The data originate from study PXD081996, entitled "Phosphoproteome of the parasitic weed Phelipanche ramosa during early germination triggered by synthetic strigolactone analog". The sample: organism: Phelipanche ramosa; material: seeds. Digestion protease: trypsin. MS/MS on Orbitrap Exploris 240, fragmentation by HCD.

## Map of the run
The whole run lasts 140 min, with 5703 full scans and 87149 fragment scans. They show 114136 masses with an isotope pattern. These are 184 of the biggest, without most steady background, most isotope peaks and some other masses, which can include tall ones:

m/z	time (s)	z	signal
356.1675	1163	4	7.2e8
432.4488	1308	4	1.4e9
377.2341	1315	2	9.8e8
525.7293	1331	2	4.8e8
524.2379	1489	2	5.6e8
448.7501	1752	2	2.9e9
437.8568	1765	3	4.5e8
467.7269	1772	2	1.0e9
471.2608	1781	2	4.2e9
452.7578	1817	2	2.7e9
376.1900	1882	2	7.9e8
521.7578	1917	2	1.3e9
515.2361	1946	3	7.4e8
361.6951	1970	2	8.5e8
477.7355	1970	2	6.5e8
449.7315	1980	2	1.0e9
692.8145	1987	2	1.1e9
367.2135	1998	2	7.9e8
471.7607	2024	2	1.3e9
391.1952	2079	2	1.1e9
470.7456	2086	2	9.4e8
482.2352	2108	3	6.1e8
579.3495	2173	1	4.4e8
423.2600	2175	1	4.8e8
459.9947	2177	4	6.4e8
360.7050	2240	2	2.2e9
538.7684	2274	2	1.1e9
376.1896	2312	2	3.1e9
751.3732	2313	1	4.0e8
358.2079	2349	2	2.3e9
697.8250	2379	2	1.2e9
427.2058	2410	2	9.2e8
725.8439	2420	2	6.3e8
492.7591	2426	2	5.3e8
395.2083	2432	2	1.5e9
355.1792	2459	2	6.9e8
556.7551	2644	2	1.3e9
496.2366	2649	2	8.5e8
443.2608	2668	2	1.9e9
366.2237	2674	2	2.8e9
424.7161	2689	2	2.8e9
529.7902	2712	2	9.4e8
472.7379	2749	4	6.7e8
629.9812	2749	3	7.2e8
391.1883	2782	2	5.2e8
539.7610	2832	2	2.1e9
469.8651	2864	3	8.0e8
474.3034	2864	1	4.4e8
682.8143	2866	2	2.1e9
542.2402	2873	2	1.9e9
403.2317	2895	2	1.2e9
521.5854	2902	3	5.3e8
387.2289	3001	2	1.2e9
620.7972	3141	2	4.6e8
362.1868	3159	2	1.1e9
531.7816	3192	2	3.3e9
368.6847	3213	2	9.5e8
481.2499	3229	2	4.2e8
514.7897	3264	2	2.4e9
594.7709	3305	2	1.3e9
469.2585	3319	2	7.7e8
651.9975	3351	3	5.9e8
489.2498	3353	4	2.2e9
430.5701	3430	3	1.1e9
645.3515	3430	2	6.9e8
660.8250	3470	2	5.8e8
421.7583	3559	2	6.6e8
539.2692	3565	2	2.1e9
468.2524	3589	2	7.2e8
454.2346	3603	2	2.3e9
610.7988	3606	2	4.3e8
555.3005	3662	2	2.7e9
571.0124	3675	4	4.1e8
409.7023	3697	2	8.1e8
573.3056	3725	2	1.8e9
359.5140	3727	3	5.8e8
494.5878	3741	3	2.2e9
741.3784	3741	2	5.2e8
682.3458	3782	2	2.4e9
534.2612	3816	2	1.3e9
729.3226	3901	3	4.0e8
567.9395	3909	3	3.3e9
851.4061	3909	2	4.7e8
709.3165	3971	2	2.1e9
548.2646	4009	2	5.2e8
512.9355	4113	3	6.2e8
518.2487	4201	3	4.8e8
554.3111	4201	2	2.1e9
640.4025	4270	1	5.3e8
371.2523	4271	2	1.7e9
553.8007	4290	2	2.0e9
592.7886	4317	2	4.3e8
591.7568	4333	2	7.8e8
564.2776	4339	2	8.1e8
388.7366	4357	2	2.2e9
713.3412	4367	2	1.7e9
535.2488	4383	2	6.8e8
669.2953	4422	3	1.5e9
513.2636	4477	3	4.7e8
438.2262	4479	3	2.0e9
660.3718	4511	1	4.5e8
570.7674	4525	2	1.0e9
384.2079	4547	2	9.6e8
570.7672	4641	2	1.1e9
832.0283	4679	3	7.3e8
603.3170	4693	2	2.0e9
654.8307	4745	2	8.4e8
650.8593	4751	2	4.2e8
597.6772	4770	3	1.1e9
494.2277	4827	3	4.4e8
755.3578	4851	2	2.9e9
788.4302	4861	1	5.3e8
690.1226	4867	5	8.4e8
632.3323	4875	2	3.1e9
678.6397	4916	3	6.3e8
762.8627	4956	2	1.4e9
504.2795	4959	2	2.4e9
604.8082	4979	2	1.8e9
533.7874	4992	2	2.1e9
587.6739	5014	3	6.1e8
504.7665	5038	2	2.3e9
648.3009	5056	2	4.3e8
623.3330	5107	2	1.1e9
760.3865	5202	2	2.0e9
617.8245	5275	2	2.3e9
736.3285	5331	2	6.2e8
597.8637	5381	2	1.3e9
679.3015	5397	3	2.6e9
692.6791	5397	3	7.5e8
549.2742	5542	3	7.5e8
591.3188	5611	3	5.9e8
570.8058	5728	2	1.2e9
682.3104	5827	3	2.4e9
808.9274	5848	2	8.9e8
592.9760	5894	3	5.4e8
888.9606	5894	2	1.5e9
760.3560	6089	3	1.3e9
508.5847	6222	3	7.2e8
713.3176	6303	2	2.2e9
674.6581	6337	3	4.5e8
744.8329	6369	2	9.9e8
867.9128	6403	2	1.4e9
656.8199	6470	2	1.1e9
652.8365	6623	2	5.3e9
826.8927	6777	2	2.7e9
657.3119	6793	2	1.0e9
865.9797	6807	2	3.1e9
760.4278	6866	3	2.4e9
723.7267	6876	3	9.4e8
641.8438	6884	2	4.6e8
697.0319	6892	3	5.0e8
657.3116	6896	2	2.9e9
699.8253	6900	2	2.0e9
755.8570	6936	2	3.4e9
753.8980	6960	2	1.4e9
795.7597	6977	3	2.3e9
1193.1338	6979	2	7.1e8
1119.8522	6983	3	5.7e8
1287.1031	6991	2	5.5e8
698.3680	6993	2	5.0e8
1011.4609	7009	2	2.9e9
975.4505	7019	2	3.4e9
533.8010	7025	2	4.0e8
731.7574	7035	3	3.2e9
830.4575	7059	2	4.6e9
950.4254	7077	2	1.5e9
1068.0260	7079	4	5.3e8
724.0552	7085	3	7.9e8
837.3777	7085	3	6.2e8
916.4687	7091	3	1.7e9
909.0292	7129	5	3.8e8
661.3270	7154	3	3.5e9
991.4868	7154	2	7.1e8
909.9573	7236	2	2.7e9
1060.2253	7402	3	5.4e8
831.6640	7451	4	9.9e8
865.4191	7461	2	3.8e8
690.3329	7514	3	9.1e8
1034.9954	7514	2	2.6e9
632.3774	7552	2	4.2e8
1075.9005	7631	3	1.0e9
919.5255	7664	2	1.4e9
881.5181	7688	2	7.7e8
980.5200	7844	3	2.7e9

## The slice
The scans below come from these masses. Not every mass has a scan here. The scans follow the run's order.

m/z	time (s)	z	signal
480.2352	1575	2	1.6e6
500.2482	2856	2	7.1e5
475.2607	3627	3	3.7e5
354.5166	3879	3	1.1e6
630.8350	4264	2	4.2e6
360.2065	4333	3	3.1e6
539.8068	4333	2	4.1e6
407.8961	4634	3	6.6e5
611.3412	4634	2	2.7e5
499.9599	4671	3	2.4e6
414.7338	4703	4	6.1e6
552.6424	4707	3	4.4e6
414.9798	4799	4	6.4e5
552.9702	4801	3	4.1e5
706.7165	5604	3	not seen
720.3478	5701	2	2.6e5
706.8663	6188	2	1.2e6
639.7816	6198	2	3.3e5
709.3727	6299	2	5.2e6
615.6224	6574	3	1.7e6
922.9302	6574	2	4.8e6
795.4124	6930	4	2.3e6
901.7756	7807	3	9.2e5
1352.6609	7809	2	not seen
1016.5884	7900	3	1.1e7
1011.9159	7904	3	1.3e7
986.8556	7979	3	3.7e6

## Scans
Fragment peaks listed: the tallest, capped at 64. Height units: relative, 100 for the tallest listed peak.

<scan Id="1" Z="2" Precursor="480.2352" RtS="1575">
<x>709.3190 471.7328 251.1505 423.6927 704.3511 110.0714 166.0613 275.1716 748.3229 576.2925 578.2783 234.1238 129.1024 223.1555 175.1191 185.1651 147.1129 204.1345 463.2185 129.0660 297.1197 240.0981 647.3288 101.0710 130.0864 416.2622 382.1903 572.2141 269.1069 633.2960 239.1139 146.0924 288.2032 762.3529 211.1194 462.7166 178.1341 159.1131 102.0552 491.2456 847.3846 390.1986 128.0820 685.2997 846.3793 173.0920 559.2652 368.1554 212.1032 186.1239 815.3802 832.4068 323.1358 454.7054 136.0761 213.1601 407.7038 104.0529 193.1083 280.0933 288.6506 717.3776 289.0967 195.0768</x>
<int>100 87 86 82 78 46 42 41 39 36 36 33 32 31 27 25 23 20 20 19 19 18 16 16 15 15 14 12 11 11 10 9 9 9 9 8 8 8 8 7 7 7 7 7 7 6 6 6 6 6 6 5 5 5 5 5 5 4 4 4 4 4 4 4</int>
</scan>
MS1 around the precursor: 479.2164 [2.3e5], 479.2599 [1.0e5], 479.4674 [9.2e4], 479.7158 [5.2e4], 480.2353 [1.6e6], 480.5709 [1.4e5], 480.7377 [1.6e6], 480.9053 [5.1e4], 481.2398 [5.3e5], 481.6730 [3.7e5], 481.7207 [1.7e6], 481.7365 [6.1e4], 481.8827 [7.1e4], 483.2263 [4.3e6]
Call: LHM[+15.9949]ATDAGK (confident, 99%)
Matched peaks: imm M at 104.0529 | imm H at 110.0714 | y1-H2O at 129.1024 | y1-NH3 at 130.0864 | y1 at 147.1129 | y2-H2O at 186.1239 | y2 at 204.1345 | a2 at 223.1555 | b2 at 251.1505 | y3 at 275.1716 | y4 at 390.1986 | y8^2+ at 423.6927 | y5 at 491.2456 | b6 at 685.2997 | y7 at 709.3190 | y8 at 846.3793

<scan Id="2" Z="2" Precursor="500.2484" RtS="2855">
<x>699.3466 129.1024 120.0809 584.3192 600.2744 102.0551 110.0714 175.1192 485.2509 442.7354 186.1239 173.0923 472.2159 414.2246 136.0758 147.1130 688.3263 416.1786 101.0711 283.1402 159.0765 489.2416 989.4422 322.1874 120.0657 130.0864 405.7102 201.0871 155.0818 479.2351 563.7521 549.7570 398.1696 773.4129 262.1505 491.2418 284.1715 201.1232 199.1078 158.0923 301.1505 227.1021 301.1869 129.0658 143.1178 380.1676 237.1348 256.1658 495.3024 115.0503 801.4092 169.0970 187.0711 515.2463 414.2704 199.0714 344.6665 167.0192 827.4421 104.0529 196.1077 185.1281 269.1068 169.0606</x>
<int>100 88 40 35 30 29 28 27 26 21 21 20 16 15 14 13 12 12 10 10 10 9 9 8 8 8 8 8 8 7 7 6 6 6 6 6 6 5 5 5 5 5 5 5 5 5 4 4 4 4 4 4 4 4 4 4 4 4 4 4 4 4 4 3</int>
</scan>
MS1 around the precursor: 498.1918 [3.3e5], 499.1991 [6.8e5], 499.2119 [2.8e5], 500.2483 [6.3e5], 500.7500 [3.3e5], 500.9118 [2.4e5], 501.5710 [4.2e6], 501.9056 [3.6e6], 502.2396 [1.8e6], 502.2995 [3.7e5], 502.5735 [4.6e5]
Call: DGKDVYFR (confident, 99%)
Matched peaks: imm F at 120.0809 | imm Y at 136.0758 | y1-NH3 at 158.0923 | y1 at 175.1192 | GK internal at 186.1239 | b3-H2O at 283.1402 | b3 at 301.1505 | y2 at 322.1874 | b4-H2O at 398.1696 | y6-NH3^2+ at 405.7102 | y6^2+ at 414.2246 | b4 at 416.1786 | y7^2+ at 442.7354 | y3 at 485.2509 | prec-H2O^2+ at 491.2418 | b5 at 515.2463 | y4 at 584.3192 | y5 at 699.3466 | y6 at 827.4421

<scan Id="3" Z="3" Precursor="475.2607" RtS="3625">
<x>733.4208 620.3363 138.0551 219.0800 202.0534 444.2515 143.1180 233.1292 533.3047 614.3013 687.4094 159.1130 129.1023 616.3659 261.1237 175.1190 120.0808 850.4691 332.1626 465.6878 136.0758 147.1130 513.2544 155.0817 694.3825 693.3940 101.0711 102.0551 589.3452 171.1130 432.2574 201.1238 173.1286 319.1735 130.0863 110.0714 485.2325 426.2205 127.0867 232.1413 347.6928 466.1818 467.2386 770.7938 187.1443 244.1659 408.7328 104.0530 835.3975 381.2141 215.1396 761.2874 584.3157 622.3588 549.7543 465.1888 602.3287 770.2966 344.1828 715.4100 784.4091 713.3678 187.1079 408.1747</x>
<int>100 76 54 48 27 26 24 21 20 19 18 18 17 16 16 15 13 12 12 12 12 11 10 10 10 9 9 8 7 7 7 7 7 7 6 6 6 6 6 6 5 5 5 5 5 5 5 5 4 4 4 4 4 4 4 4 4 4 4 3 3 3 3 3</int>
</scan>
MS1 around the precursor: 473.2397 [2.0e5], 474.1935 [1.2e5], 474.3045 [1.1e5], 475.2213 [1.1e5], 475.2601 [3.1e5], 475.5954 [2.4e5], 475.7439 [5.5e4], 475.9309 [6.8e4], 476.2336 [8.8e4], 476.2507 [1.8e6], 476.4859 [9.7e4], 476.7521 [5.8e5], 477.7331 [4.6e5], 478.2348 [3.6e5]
Call: QPTVLTAVTSGGHR (probable, 90%)
Matched peaks: a1 at 101.0711 | imm H at 110.0714 | y1 at 175.1190 | y4 at 426.2205 | y5 at 513.2544 | y6 at 614.3013 | b6-H2O at 622.3588 | b7-H2O at 693.3940 | b7-NH3 at 694.3825 | y7 at 713.3678 | y8 at 784.4091

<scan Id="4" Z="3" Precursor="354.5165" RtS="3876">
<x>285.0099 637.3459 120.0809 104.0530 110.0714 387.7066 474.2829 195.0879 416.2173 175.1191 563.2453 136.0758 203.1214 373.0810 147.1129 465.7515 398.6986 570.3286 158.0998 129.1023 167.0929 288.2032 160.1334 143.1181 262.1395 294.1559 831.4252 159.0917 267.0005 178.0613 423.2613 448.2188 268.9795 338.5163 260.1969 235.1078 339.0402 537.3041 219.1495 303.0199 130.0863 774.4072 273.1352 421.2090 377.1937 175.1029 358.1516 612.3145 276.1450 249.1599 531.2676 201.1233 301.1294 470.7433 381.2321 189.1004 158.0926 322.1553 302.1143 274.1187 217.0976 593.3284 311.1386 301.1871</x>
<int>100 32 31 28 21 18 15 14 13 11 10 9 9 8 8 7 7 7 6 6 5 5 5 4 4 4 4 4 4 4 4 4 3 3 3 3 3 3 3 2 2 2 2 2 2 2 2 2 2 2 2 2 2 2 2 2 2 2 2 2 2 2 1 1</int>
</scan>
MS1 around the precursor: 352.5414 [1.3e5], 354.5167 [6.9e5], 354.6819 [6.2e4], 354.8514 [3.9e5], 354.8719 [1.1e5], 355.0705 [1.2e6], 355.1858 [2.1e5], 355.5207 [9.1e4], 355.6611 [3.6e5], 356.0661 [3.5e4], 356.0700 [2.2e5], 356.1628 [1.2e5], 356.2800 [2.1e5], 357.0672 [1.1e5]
Call: MVGHYWLR (confident, 99%)
Matched peaks: imm M at 104.0530 | imm H at 110.0714 | imm Y at 136.0758 | y1-NH3 at 158.0926 | imm W at 159.0917 | y1 at 175.1191 | a2 at 203.1214 | y2 at 288.2032 | VGH internal at 294.1559 | GHY internal at 358.1516 | y5^2+ at 387.7066 | y6^2+ at 416.2173 | y7^2+ at 465.7515 | y3 at 474.2829 | prec^2+ at 531.2676 | y4 at 637.3459 | y5 at 774.4072 | y6 at 831.4252

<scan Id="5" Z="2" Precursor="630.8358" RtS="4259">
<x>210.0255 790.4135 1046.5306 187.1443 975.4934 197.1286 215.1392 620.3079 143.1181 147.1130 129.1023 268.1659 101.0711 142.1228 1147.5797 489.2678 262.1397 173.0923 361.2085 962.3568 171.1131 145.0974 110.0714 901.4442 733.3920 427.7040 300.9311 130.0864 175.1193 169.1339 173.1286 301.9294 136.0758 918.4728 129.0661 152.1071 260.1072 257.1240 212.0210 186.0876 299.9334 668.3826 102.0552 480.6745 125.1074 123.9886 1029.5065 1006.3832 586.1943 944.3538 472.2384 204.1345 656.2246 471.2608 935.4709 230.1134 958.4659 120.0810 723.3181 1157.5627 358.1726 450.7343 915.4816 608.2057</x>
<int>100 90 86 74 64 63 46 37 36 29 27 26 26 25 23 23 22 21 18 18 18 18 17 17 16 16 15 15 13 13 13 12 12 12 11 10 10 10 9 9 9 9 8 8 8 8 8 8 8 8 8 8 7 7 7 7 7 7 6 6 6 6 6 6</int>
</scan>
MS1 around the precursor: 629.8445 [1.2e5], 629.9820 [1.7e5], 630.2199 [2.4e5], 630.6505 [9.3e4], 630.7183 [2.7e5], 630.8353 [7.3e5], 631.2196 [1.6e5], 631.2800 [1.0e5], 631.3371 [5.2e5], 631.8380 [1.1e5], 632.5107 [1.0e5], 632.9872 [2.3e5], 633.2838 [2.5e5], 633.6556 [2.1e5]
Call: LTAGQGLMQVDK (confident, 99%)
Matched peaks: imm Q at 101.0711 | AG internal at 129.0661 | y1-H2O at 129.1023 | y1-NH3 at 130.0864 | GL-CO internal at 143.1181 | TA-CO internal at 145.0974 | y1 at 147.1130 | GL internal at 171.1131 | TA internal at 173.0923 | GQ internal at 186.0876 | a2 at 187.1443 | b2-H2O at 197.1286 | b2 at 215.1392 | TAG internal at 230.1134 | AGQ internal at 257.1240 | MQ internal at 260.1072 | y2 at 262.1397 | b3-H2O at 268.1659 | TAGQ internal at 358.1726 | y3 at 361.2085 | y8-H2O^2+ at 450.7343 | b5 at 471.2608 | y4-NH3 at 472.2384 | y4 at 489.2678 | y5 at 620.3079 | y6 at 733.3920 | y7 at 790.4135 | y8-NH3 at 901.4442 | y8 at 918.4728 | y9-NH3 at 958.4659 | y9 at 975.4934 | y10-NH3 at 1029.5065 | y10 at 1046.5306 | y11 at 1147.5797

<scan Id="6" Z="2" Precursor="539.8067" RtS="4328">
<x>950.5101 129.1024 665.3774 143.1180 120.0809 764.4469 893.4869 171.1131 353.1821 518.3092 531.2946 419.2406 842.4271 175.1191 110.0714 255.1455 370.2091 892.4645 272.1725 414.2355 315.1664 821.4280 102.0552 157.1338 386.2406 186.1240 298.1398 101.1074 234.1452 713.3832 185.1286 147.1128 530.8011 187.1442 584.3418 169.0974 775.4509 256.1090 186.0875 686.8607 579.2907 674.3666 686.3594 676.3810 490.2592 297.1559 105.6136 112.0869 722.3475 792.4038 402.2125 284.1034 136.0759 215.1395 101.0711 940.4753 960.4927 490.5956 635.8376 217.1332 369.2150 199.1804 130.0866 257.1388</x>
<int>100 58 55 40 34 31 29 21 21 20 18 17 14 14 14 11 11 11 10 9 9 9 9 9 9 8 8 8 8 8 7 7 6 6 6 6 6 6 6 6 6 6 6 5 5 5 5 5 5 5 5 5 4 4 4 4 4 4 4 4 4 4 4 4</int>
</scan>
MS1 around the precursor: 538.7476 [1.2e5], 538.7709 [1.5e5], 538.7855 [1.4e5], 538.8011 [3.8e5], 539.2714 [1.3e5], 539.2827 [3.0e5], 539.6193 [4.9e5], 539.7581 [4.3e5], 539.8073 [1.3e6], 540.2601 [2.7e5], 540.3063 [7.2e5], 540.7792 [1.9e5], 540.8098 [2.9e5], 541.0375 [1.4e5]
Call: KGEVFVFPR (confident, 99%)
Matched peaks: a1 at 101.1074 | imm E at 102.0552 | imm R-NH3 at 112.0869 | imm F at 120.0809 | b2-NH3 at 169.0974 | y1 at 175.1191 | b2 at 186.1240 | y2-NH3 at 255.1455 | y2 at 272.1725 | b3-H2O at 297.1559 | b3-NH3 at 298.1398 | b3 at 315.1664 | a4 at 386.2406 | y3-NH3 at 402.2125 | b4 at 414.2355 | y3 at 419.2406 | y4 at 518.3092 | prec-H2O^2+ at 530.8011 | prec-NH3^2+ at 531.2946 | y5 at 665.3774 | y6 at 764.4469 | y7 at 893.4869 | y8 at 950.5101

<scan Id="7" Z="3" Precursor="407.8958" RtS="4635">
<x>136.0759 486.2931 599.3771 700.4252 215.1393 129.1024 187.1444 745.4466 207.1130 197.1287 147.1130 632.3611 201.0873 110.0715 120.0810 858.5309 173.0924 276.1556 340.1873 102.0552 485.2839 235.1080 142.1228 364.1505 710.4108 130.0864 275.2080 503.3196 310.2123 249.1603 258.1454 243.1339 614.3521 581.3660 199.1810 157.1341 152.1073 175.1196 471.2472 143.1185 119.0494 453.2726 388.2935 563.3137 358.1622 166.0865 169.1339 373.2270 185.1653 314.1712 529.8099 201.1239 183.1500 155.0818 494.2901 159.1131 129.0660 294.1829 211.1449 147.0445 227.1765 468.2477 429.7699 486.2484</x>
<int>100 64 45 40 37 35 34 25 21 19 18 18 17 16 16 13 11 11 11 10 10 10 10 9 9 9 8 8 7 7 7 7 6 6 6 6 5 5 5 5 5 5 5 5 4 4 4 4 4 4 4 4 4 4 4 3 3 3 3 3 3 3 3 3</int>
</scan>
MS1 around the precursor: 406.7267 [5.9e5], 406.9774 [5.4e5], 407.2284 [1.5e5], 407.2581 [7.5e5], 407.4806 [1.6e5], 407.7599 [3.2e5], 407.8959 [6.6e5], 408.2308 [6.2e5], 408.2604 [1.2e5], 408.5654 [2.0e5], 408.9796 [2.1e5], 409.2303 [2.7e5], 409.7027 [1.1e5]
Call: YAEILEDLKK (confident, 99%)
Matched peaks: imm E at 102.0552 | y1-H2O at 129.1024 | y1-NH3 at 130.0864 | imm Y at 136.0759 | y1 at 147.1130 | AE-CO internal at 173.0924 | IL-CO internal at 199.1810 | AE internal at 201.0873 | a2 at 207.1130 | EI-CO internal at 215.1393 | IL internal at 227.1765 | b2 at 235.1080 | EI internal at 243.1339 | y2 at 275.2080 | AEI internal at 314.1712 | LED internal at 358.1622 | b3 at 364.1505 | y6^2+ at 373.2270 | y3 at 388.2935 | y7^2+ at 429.7699 | ILED internal at 471.2472 | y8-H2O^2+ at 485.2839 | y4-NH3 at 486.2931 | y8^2+ at 494.2901 | y4 at 503.3196 | y9^2+ at 529.8099 | y5-H2O at 614.3521 | y5 at 632.3611 | y6 at 745.4466 | y7 at 858.5309

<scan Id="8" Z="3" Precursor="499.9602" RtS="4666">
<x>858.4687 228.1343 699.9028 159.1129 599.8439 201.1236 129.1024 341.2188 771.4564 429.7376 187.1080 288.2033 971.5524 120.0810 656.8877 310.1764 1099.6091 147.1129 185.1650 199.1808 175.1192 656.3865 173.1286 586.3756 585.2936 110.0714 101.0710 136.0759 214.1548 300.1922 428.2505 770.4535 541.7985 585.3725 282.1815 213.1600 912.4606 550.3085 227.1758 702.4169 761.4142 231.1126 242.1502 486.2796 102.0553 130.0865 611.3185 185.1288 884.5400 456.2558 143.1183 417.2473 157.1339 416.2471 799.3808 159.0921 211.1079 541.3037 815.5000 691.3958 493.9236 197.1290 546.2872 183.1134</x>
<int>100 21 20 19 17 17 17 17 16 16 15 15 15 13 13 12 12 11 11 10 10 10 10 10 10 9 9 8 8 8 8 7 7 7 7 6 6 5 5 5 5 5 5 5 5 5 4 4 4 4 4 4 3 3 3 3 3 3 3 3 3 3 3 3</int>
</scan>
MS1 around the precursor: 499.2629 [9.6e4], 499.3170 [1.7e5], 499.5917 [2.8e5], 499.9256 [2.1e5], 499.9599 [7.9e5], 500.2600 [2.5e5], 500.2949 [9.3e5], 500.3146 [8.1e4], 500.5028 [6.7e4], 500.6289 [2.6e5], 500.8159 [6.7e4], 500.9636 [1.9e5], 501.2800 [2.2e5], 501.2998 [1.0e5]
Call: VSLVQIPSKEELR (confident, 99%)
Matched peaks: imm Q at 101.0710 | imm E at 102.0553 | a2 at 159.1129 | SL-CO internal at 173.1286 | y1 at 175.1192 | SL-H2O internal at 183.1134 | LV-CO internal at 185.1650 | b2 at 187.1080 | SL internal at 201.1236 | LV internal at 213.1600 | QI-CO internal at 214.1548 | VQ internal at 228.1343 | QI internal at 242.1502 | b3-H2O at 282.1815 | y2 at 288.2033 | b3 at 300.1922 | LVQ internal at 341.2188 | y3 at 417.2473 | SLVQ internal at 428.2505 | y7^2+ at 429.7376 | y8^2+ at 486.2796 | y9-H2O^2+ at 541.3037 | y9-NH3^2+ at 541.7985 | y4 at 546.2872 | y9^2+ at 550.3085 | y10^2+ at 599.8439 | y11^2+ at 656.3865 | y11^2+ 13C at 656.8877 | y12^2+ at 699.9028 | y6 at 761.4142 | y7 at 858.4687 | y8 at 971.5524 | y9 at 1099.6091

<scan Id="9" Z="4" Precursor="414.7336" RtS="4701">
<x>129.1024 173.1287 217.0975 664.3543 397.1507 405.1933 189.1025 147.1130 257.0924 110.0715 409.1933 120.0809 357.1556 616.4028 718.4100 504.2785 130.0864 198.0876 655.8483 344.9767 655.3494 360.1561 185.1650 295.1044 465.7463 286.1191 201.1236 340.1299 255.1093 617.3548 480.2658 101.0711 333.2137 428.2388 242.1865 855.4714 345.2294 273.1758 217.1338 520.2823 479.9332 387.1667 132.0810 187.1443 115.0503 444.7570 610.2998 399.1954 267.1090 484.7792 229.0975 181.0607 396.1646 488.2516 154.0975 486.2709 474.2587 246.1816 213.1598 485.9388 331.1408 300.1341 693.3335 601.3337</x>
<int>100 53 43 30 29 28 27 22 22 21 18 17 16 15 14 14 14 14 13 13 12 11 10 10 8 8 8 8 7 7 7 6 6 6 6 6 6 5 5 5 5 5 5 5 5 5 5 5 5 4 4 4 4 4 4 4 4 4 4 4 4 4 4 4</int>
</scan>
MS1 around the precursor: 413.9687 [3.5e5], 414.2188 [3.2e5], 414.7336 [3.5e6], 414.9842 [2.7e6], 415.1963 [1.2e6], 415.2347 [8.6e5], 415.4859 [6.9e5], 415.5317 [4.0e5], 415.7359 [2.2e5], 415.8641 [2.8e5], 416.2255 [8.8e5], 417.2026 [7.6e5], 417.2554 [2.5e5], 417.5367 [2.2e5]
Call: SLKPFDLHTIGNSVK (confident, 99%)
Matched peaks: imm H at 110.0715 | imm F at 120.0809 | y1-H2O at 129.1024 | y1-NH3 at 130.0864 | y1 at 147.1130 | a2 at 173.1287 | b2 at 201.1236 | y2 at 246.1816 | y3 at 333.2137 | PFD internal at 360.1561 | y8^2+ at 428.2388 | y9^2+ at 484.7792 | y13^3+ at 485.9388 | y5-H2O at 486.2709 | KPFD internal at 488.2516 | y5 at 504.2785 | b9^2+ at 520.2823 | PFDLH internal at 610.2998 | y12-H2O^2+ at 655.3494 | y12-H2O^2+ 13C at 655.8483 | y12^2+ at 664.3543 | y7 at 718.4100 | y8 at 855.4714

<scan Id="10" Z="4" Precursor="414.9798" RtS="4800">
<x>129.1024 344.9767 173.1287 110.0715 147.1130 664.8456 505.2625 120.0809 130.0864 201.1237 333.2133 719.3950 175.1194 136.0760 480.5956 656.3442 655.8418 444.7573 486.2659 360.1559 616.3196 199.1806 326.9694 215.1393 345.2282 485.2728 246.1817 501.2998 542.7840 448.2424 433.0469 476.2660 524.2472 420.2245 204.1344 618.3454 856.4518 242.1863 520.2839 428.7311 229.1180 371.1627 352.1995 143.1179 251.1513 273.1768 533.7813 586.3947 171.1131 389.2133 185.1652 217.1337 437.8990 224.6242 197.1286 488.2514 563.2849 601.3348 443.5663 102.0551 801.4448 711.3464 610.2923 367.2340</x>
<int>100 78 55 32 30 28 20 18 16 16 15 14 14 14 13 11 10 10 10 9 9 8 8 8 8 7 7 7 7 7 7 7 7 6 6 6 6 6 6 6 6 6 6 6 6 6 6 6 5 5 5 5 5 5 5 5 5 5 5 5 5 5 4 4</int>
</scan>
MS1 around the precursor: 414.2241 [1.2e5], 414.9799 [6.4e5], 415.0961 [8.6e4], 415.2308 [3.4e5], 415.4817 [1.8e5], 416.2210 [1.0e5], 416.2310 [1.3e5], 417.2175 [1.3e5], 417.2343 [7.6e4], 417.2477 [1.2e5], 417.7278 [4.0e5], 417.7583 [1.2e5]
Relative to scan 9, the neutral mass is about 0.98 Da heavier. Recurring here: scan 9's b2, b9^2+, y1, y2 and y3. Shifted by that mass, divided by the ion's charge: scan 9's y5 to 505.2625, y7 to 719.3950, y8 to 856.4518, y8^2+ to 428.7311, y9^2+ to 485.2728.
Call: SLKPFDLHTIGN[+0.9840]SVK (confident, 99%)
Matched peaks: imm H at 110.0715 | imm F at 120.0809 | y1-H2O at 129.1024 | y1-NH3 at 130.0864 | IG-CO internal at 143.1179 | y1 at 147.1130 | IG internal at 171.1131 | a2 at 173.1287 | TI-H2O internal at 197.1286 | b2 at 201.1237 | TI internal at 215.1393 | y4^2+ at 224.6242 | DL internal at 229.1180 | LK internal at 242.1863 | y2 at 246.1817 | LH internal at 251.1513 | y3 at 333.2133 | LHT internal at 352.1995 | PFD internal at 360.1559 | y8^2+ at 428.7311 | y12^3+ at 443.5663 | y4 at 448.2424 | y9-H2O^2+ at 476.2660 | y9^2+ at 485.2728 | y13^3+ at 486.2659 | KPFD internal at 488.2514 | y5 at 505.2625 | b9^2+ at 520.2839 | y10-H2O^2+ at 533.7813 | y10^2+ at 542.7840 | y11^2+ at 616.3196 | y6 at 618.3454 | y12-H2O^2+ at 655.8418 | y12-H2O^2+ 13C at 656.3442 | y12^2+ at 664.8456 | PFDLHT internal at 711.3464 | y7 at 719.3950 | b7 at 801.4448 | y8 at 856.4518

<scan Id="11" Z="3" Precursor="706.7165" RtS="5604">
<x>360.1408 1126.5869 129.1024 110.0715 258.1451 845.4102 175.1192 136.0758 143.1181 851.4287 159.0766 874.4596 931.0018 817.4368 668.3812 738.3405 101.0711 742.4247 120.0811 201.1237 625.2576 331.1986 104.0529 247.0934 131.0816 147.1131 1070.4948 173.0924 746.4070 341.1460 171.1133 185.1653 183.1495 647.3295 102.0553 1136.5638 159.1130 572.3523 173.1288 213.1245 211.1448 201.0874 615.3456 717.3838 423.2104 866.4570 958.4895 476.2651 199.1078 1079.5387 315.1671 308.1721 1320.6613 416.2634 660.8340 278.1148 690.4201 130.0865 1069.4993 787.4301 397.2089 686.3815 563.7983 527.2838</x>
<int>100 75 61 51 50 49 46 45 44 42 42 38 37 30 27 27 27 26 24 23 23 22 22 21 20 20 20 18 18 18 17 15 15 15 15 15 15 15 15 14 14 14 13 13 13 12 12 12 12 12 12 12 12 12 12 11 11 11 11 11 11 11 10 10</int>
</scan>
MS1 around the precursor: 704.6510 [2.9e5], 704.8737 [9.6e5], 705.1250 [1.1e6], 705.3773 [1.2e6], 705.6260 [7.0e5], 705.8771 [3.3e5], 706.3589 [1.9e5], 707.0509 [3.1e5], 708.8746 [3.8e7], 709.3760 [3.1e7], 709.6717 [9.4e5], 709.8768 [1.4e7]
Call: SAVLNSLIGHPALPTGEGGATR (probable, 85%)
Matched peaks: imm E at 102.0553 | imm H at 110.0715 | a2 at 131.0816 | b2 at 159.0766 | y1 at 175.1192 | b3 at 258.1451 | IGH internal at 308.1721 | LNS internal at 315.1671 | y9^2+ at 423.2104 | y12^2+ at 563.7983 | y14^2+ at 660.8340 | y15^2+ at 717.3838 | y17^2+ at 817.4368 | y9 at 845.4102 | y18^2+ at 874.4596 | y19^2+ at 931.0018 | y10 at 958.4895 | y12 at 1126.5869 | y14 at 1320.6613

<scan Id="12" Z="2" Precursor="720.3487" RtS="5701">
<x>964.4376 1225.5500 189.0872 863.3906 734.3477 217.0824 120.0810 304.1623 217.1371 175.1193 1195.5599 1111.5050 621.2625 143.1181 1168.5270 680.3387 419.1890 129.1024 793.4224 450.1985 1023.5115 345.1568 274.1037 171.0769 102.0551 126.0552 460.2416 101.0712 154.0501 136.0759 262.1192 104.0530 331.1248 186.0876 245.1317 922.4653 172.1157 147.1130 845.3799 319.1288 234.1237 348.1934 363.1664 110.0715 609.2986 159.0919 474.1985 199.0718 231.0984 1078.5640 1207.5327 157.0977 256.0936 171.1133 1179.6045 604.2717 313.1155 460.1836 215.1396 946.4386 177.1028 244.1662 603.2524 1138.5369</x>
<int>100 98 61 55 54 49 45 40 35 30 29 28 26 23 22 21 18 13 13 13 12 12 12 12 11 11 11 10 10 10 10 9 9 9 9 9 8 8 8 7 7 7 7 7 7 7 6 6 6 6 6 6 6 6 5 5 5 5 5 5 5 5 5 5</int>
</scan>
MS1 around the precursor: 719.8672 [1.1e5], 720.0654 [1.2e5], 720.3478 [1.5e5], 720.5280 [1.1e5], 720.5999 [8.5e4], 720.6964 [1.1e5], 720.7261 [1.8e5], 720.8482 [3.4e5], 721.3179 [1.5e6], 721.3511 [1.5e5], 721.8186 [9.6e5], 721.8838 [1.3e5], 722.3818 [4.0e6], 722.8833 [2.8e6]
Call: MLGN[+0.9840]TEIAFESAR (confident, 99%)
Matched peaks: imm E at 102.0551 | imm M at 104.0530 | imm F at 120.0810 | y1 at 175.1193 | a2 at 217.1371 | b2 at 245.1317 | GN[+0.9840]T-H2O internal at 256.0936 | GN[+0.9840]T internal at 274.1037 | y5 at 609.2986 | y6 at 680.3387 | y7 at 793.4224 | y8 at 922.4653 | y9 at 1023.5115 | y10 at 1138.5369 | y11 at 1195.5599

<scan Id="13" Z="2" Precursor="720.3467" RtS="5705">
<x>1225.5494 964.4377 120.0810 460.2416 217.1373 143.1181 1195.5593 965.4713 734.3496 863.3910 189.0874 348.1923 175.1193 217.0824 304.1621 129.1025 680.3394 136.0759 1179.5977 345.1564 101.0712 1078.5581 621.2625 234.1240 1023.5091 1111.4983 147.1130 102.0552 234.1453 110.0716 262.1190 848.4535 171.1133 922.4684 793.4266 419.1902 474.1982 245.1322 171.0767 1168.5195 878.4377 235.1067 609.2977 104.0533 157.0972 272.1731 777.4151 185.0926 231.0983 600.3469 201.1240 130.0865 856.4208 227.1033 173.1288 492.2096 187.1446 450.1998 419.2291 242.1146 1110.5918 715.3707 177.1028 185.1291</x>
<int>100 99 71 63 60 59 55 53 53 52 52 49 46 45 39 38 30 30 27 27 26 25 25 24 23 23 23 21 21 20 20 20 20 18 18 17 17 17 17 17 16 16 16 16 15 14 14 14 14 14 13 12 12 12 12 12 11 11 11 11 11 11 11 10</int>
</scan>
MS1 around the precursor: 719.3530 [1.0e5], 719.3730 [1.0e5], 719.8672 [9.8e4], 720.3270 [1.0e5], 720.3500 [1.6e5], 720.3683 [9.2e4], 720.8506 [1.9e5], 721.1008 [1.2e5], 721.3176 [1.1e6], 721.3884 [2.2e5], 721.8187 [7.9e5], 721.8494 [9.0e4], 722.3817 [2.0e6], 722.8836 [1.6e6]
The same precursor as scan 12 and at about the same time. Recurring here: scan 12's b2, y1, y5, y6, y7, y8, y9 and y11.
Call: MLGN[+0.9840]TEIAFESAR (confident, 98%)
Matched peaks: imm E at 102.0552 | imm M at 104.0533 | imm F at 120.0810 | y1 at 175.1193 | a2 at 217.1373 | b2 at 245.1322 | y5 at 609.2977 | y6 at 680.3394 | y7 at 793.4266 | y8 at 922.4684 | y9 at 1023.5091 | y11 at 1195.5593

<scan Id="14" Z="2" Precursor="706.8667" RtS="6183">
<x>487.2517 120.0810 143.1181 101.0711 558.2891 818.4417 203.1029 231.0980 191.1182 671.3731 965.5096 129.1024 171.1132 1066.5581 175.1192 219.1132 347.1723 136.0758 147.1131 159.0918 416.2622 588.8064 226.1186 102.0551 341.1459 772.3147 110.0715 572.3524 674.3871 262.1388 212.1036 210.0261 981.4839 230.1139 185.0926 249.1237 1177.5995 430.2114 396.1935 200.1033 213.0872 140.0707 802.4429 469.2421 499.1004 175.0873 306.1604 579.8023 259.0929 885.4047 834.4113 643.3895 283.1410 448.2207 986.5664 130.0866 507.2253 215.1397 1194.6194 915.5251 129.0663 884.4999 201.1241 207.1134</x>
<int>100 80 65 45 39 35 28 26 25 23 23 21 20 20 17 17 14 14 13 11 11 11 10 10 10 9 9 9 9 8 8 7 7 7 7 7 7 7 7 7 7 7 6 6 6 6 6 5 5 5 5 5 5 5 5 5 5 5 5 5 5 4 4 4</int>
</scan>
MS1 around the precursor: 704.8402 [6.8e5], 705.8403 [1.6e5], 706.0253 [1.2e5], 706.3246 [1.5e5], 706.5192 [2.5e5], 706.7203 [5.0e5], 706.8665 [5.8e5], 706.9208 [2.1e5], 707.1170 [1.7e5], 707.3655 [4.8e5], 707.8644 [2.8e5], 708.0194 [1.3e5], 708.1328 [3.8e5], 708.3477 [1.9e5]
Call: FAQTFFLAPQDK (confident, 99%)
Matched peaks: imm Q at 101.0711 | imm F at 120.0810 | y1-H2O at 129.1024 | y1-NH3 at 130.0866 | y1 at 147.1131 | a2 at 191.1182 | AQ internal at 200.1033 | QT-H2O internal at 212.1036 | b2 at 219.1132 | PQ internal at 226.1186 | QT internal at 230.1139 | TF internal at 249.1237 | y2 at 262.1388 | PQD internal at 341.1459 | b3 at 347.1723 | TFF internal at 396.1935 | b4-H2O at 430.2114 | b4 at 448.2207 | y4-H2O at 469.2421 | y4 at 487.2517 | y5 at 558.2891 | y10-H2O^2+ at 588.8064 | y6 at 671.3731 | y7 at 818.4417 | y8 at 965.5096 | y9 at 1066.5581 | y10-NH3 at 1177.5995 | y10 at 1194.6194

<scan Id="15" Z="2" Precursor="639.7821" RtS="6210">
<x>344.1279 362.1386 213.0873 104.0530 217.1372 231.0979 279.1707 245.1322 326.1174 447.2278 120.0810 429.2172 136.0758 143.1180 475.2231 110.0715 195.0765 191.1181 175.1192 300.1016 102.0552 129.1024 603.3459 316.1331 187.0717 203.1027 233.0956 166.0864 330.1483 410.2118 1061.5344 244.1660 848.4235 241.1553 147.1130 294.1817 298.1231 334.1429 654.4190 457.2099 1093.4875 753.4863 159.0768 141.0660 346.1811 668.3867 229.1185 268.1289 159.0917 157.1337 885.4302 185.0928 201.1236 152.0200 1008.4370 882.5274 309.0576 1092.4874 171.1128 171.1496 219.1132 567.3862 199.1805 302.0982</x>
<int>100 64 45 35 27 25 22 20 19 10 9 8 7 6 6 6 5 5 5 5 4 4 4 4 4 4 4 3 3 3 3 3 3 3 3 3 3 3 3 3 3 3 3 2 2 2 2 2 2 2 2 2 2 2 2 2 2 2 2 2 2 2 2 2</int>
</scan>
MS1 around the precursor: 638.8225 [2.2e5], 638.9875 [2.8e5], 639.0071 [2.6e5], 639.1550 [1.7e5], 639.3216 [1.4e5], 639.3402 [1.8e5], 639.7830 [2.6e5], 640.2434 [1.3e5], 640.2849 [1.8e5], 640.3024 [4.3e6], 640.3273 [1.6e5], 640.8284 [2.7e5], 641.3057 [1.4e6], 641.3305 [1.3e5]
Call: not identified

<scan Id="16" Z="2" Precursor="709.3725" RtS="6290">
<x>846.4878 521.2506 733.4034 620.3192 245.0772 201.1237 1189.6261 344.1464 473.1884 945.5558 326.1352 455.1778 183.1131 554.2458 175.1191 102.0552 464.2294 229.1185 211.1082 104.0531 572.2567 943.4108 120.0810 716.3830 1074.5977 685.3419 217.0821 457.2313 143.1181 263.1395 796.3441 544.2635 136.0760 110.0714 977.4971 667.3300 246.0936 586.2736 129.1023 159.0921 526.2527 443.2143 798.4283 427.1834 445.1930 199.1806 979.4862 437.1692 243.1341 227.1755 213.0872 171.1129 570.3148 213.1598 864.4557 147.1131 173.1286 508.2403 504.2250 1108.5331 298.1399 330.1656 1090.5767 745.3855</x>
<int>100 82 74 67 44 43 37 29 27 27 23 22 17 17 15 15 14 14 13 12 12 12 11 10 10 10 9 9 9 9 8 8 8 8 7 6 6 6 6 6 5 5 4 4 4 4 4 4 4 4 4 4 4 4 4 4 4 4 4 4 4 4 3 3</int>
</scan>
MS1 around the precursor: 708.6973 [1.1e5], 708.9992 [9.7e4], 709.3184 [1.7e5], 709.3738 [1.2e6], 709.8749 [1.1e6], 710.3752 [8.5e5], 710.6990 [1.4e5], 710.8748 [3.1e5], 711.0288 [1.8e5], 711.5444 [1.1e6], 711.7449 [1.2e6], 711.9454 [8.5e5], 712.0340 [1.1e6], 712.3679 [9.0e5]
Call: no reliable match

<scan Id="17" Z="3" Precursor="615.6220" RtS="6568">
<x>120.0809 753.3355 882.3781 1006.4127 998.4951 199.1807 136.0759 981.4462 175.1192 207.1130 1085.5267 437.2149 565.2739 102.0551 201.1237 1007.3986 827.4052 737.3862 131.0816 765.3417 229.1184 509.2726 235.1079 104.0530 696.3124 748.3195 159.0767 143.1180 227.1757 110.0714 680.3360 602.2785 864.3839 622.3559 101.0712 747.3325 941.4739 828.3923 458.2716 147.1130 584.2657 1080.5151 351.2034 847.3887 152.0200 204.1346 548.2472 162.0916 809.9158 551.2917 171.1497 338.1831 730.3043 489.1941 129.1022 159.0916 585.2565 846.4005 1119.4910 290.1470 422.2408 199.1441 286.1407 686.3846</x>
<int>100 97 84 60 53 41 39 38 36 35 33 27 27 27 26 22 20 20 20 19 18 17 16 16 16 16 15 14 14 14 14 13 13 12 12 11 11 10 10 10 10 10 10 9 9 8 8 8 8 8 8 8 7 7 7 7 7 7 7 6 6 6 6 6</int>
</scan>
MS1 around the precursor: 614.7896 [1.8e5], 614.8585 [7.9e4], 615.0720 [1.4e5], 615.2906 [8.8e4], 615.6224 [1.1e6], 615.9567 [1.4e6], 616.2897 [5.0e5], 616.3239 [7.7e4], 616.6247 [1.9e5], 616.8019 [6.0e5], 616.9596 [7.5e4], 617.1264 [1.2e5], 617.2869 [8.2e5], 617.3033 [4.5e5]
Call: SAENSLYVVEGMQFDR (confident, 99%)
Matched peaks: imm Q at 101.0712 | imm E at 102.0551 | imm M at 104.0530 | imm F at 120.0809 | a2 at 131.0816 | imm Y at 136.0759 | b2 at 159.0767 | VV-CO internal at 171.1497 | y1 at 175.1192 | VV internal at 199.1441 | SL internal at 201.1237 | VE internal at 229.1184 | VEG internal at 286.1407 | y2 at 290.1470 | y3 at 437.2149 | b5 at 489.1941 | y4-NH3 at 548.2472 | y4 at 565.2739 | b6-H2O at 584.2657 | b6-NH3 at 585.2565 | b6 at 602.2785 | y5 at 696.3124 | b7-H2O at 747.3325 | b7-NH3 at 748.3195 | y6 at 753.3355 | b7 at 765.3417 | b8-H2O at 846.4005 | b8-NH3 at 847.3887 | y7 at 882.3781 | y8 at 981.4462 | y9 at 1080.5151

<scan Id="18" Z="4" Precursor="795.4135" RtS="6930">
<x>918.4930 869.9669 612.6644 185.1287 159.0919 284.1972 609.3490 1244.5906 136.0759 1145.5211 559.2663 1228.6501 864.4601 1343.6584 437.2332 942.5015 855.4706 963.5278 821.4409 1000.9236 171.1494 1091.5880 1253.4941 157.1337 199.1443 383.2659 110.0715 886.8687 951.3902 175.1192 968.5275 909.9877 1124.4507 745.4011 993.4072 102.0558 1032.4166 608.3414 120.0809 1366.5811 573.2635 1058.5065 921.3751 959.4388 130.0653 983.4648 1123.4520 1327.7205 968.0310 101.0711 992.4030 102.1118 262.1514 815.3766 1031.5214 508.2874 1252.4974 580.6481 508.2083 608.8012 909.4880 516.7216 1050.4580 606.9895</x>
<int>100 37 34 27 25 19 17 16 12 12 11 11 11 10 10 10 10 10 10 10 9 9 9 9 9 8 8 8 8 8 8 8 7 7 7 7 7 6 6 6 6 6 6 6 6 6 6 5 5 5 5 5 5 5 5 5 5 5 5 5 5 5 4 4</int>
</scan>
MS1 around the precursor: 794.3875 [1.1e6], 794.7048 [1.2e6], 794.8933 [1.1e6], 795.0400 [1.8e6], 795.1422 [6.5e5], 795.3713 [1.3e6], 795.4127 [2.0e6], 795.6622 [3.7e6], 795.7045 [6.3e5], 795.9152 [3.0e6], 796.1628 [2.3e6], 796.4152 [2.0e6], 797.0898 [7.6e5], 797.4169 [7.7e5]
Call: WGSTAFHNMLVVPPGSGIVHQVNLEYLGR (probable, 90%)
Matched peaks: imm Q at 101.0711 | imm E at 102.0558 | imm H at 110.0715 | imm F at 120.0809 | imm Y at 136.0759 | imm W at 159.0919 | VV-CO internal at 171.1494 | y1 at 175.1192 | VV internal at 199.1443 | b9-NH3^2+ at 508.2083 | y4 at 508.2874 | b9^2+ at 516.7216 | b10^2+ at 573.2635 | y17^3+ at 612.6644 | y15^2+ at 821.4409 | y7 at 864.4601 | y16^2+ at 869.9669 | y17-H2O^2+ at 909.4880 | y17-NH3^2+ at 909.9877 | y17^2+ at 918.4930 | y8 at 963.5278 | y18^2+ at 968.0310 | y18^2+ 13C at 968.5275 | y9 at 1091.5880 | b10 at 1145.5211 | y10 at 1228.6501 | b11 at 1244.5906 | y11 at 1327.7205 | b12 at 1343.6584

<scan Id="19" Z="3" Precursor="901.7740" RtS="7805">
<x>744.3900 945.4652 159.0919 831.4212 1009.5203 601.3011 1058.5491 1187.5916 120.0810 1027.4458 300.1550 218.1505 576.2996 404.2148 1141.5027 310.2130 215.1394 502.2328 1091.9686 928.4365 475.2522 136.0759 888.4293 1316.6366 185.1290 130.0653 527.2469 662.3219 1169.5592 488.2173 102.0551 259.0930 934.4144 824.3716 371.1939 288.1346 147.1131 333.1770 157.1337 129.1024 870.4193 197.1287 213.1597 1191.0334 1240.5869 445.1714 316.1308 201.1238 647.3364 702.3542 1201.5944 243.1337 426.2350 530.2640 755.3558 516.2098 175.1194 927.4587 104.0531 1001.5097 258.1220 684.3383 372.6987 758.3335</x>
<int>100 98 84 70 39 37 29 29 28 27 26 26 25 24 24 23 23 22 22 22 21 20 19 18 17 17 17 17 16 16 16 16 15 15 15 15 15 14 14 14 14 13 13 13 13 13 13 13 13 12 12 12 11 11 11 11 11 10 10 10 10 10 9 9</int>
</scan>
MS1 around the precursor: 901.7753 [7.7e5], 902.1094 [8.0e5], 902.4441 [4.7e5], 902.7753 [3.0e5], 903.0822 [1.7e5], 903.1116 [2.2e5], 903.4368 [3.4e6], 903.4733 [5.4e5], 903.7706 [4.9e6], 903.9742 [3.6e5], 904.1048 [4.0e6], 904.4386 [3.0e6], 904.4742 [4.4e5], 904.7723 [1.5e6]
Call: LADAMVTWIEAWDELN[+0.9840]PPTKDSAK as its M+1 isotope (probable, 85%); alternatively LADAMVTWIEAWDELNPPTKDSAK as its M+2 isotope (unlikely, 5%)
Matched peaks, taking the likeliest candidate: imm E at 102.0551 | imm M at 104.0531 | y1-H2O at 129.1024 | y1 at 147.1131 | a2 at 157.1337 | imm W at 159.0919 | b2 at 185.1290 | y2-NH3 at 201.1238 | y2 at 218.1505 | b3 at 300.1550 | b4 at 371.1939 | b5 at 502.2328 | TWIE internal at 530.2640 | b6 at 601.3011 | b7-H2O at 684.3383 | b7 at 702.3542 | b8-H2O at 870.4193 | b8 at 888.4293 | b9 at 1001.5097 | b11 at 1201.5944

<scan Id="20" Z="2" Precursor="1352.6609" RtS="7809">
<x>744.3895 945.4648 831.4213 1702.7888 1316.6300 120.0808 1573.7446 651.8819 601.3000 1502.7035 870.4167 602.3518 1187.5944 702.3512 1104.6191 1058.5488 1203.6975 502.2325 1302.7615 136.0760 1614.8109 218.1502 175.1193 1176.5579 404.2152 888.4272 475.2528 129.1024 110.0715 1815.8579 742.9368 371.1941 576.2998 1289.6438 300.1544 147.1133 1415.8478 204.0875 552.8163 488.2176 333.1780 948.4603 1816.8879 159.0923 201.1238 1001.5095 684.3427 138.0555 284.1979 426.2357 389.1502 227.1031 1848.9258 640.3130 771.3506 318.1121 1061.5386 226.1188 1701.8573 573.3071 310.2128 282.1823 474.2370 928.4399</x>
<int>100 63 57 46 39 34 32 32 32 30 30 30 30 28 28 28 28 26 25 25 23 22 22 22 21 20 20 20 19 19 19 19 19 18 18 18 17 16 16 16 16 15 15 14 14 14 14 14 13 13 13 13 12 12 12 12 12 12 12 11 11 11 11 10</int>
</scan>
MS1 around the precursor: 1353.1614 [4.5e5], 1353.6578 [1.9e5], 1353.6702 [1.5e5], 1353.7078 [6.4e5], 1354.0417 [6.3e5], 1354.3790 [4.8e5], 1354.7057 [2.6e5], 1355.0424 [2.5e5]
Call: LADAMVTWIEAWDELN[+0.9840]PPTKDSAK as its M+2 isotope (likely, 80%); alternatively LADAMVTWIEAWDELNPPTKDSAK as its M+3 isotope (unlikely, 10%)
Matched peaks, taking the likeliest candidate: y1-H2O at 129.1024 | y1 at 147.1133 | imm W at 159.0923 | y2-NH3 at 201.1238 | y2 at 218.1502 | b3 at 300.1544 | DAM internal at 318.1121 | b4 at 371.1941 | ADAM internal at 389.1502 | a5 at 474.2370 | b5 at 502.2325 | a6 at 573.3071 | b6 at 601.3000 | b7-H2O at 684.3427 | b7 at 702.3512 | b8-H2O at 870.4167 | b8 at 888.4272 | b9 at 1001.5095 | b13 at 1502.7035

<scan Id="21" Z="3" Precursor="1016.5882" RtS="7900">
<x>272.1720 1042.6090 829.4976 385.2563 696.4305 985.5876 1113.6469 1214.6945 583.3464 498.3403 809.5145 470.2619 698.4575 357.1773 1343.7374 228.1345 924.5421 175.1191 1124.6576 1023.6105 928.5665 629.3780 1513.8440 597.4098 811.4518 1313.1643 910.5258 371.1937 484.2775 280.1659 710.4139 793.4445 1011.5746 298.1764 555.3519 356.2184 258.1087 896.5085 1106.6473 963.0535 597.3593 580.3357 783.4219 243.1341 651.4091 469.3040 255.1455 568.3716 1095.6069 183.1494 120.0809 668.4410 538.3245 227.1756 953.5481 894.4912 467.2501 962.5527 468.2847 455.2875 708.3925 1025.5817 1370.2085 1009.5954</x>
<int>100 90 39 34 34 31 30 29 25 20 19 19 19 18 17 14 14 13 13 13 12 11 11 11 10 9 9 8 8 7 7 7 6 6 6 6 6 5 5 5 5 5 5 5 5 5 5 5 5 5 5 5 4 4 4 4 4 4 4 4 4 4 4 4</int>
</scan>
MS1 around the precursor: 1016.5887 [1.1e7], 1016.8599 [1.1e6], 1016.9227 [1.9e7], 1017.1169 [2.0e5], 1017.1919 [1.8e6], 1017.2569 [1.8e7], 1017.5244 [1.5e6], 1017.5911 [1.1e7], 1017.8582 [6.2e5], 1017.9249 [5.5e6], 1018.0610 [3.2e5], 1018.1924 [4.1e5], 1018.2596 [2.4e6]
Call: unknown

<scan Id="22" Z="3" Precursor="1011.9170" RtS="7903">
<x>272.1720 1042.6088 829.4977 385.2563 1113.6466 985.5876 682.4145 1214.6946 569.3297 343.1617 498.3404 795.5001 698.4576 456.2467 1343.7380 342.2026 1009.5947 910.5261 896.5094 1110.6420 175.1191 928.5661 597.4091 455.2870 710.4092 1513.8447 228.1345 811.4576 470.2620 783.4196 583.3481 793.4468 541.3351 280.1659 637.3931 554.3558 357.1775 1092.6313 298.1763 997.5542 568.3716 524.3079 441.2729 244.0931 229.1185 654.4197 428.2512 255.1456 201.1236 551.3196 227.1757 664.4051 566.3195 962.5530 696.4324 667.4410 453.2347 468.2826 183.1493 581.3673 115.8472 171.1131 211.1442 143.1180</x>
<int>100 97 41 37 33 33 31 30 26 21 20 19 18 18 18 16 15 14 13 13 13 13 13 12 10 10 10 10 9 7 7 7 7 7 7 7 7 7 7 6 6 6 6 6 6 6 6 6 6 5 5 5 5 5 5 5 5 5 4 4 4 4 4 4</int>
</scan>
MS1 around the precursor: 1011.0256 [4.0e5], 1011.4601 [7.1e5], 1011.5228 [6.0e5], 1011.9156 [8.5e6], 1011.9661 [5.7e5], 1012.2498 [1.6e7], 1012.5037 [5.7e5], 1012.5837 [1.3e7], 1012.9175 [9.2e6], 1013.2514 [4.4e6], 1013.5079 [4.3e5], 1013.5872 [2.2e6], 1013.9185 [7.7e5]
Call: VQDLLLLDVTPLSLGLETAGGVMTVLIPR (likely, 65%); alternatively VQDLLLLDVTPLSLGIETAGGVMTVLIPR (unlikely, 35%)
Matched peaks, taking the likeliest candidate: LG-CO internal at 143.1180 | LG internal at 171.1131 | y1 at 175.1191 | PL-CO internal at 183.1493 | VT internal at 201.1236 | PL internal at 211.1442 | LL internal at 227.1757 | b2 at 228.1345 | DL internal at 229.1185 | QD internal at 244.0931 | y2-NH3 at 255.1456 | y2 at 272.1720 | VTP-H2O internal at 280.1659 | VTP internal at 298.1763 | DLL internal at 342.2026 | b3 at 343.1617 | QDL internal at 357.1775 | y3 at 385.2563 | a4 at 428.2512 | LLDV internal at 441.2729 | DLLL internal at 455.2870 | b4 at 456.2467 | PLSLG internal at 468.2826 | QDLL internal at 470.2620 | y4 at 498.3404 | a5 at 541.3351 | b5-H2O at 551.3196 | b5 at 569.3297 | PLSLGL internal at 581.3673 | y5 at 597.4091 | a6 at 654.4197 | b6-H2O at 664.4051 | b6 at 682.4145 | y6 at 698.4576 | b7 at 795.5001 | y7 at 829.4977 | b8 at 910.5261 | y8 at 928.5661 | y19^2+ at 962.5530 | y9 at 985.5876 | b9 at 1009.5947 | y10 at 1042.6088 | b10-H2O at 1092.6313 | b10 at 1110.6420 | y11 at 1113.6466 | y12 at 1214.6946 | y13 at 1343.7380 | y15 at 1513.8447

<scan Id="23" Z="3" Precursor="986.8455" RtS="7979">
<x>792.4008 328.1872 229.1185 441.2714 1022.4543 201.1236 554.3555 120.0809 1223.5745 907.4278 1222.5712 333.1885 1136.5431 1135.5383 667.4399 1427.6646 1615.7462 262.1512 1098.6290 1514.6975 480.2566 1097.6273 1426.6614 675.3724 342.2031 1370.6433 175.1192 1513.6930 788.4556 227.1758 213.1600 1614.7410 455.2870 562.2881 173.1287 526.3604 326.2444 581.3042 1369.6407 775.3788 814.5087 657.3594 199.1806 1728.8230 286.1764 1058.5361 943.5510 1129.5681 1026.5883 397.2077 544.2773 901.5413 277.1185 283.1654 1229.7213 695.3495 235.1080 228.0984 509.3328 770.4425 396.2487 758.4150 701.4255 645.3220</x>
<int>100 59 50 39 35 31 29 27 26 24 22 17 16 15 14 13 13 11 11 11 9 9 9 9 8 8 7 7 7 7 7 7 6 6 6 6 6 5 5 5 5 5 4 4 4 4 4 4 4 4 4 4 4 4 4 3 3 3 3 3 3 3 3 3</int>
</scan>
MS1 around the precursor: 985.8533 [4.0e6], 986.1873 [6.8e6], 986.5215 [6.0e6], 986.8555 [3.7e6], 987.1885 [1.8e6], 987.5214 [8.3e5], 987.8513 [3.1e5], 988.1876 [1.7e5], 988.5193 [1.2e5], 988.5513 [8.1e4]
Call: DLVLLLFETALLTSGFSLDDPNTFASR as its M+3 isotope (probable, 90%)
Matched peaks: imm F at 120.0809 | y1 at 175.1192 | LL-CO internal at 199.1806 | a2 at 201.1236 | LV internal at 213.1600 | LL internal at 227.1758 | b2 at 229.1185 | FS internal at 235.1080 | y2 at 262.1512 | FE internal at 277.1185 | TAL internal at 286.1764 | LVL internal at 326.2444 | b3 at 328.1872 | y3 at 333.1885 | b4 at 441.2714 | y4 at 480.2566 | a5 at 526.3604 | b5 at 554.3555 | y5 at 581.3042 | b6 at 667.4399 | y6 at 695.3495 | y7-NH3 at 775.3788 | y7 at 792.4008 | b7 at 814.5087 | y8 at 907.4278 | b8 at 943.5510 | y9 at 1022.4543 | b9-H2O at 1026.5883 | b10-H2O at 1097.6273 | b10-H2O 13C at 1098.6290 | y10 at 1135.5383 | y21-NH3^2+ at 1136.5431 | y11 at 1222.5712 | y11 13C at 1223.5745 | y12 at 1369.6407 | y12 13C at 1370.6433 | y13 at 1426.6614 | y13 13C at 1427.6646 | y14 at 1513.6930 | y14 13C at 1514.6975 | y15 at 1614.7410 | y15 13C at 1615.7462

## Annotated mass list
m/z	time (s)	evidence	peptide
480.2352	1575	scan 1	LHM[+15.9949]ATDAGK
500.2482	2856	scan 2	DGKDVYFR
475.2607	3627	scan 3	QPTVLTAVTSGGHR
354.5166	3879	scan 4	MVGHYWLR
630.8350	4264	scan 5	LTAGQGLMQVDK
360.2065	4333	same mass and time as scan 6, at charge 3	KGEVFVFPR
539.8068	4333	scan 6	KGEVFVFPR
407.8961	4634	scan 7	YAEILEDLKK
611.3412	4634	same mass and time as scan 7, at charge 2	YAEILEDLKK
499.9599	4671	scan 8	VSLVQIPSKEELR
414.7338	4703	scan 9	SLKPFDLHTIGNSVK
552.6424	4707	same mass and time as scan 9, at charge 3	SLKPFDLHTIGNSVK
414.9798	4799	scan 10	SLKPFDLHTIGN[+0.9840]SVK
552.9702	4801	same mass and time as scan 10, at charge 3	SLKPFDLHTIGN[+0.9840]SVK
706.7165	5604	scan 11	SAVLNSLIGHPALPTGEGGATR
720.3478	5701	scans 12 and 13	MLGN[+0.9840]TEIAFESAR
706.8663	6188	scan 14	FAQTFFLAPQDK
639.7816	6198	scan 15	unknown
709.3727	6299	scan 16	unknown
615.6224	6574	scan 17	SAENSLYVVEGMQFDR
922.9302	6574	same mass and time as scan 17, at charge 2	SAENSLYVVEGMQFDR
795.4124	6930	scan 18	WGSTAFHNMLVVPPGSGIVHQVNLEYLGR
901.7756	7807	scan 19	LADAMVTWIEAWDELN[+0.9840]PPTKDSAK as its M+1 isotope
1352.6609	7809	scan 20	LADAMVTWIEAWDELN[+0.9840]PPTKDSAK as its M+2 isotope (uncertain)
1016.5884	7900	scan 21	unknown
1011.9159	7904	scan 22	VQDLLLLDVTPLSLGLETAGGVMTVLIPR (I or L uncertain)
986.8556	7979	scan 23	DLVLLLFETALLTSGFSLDDPNTFASR as its M+3 isotope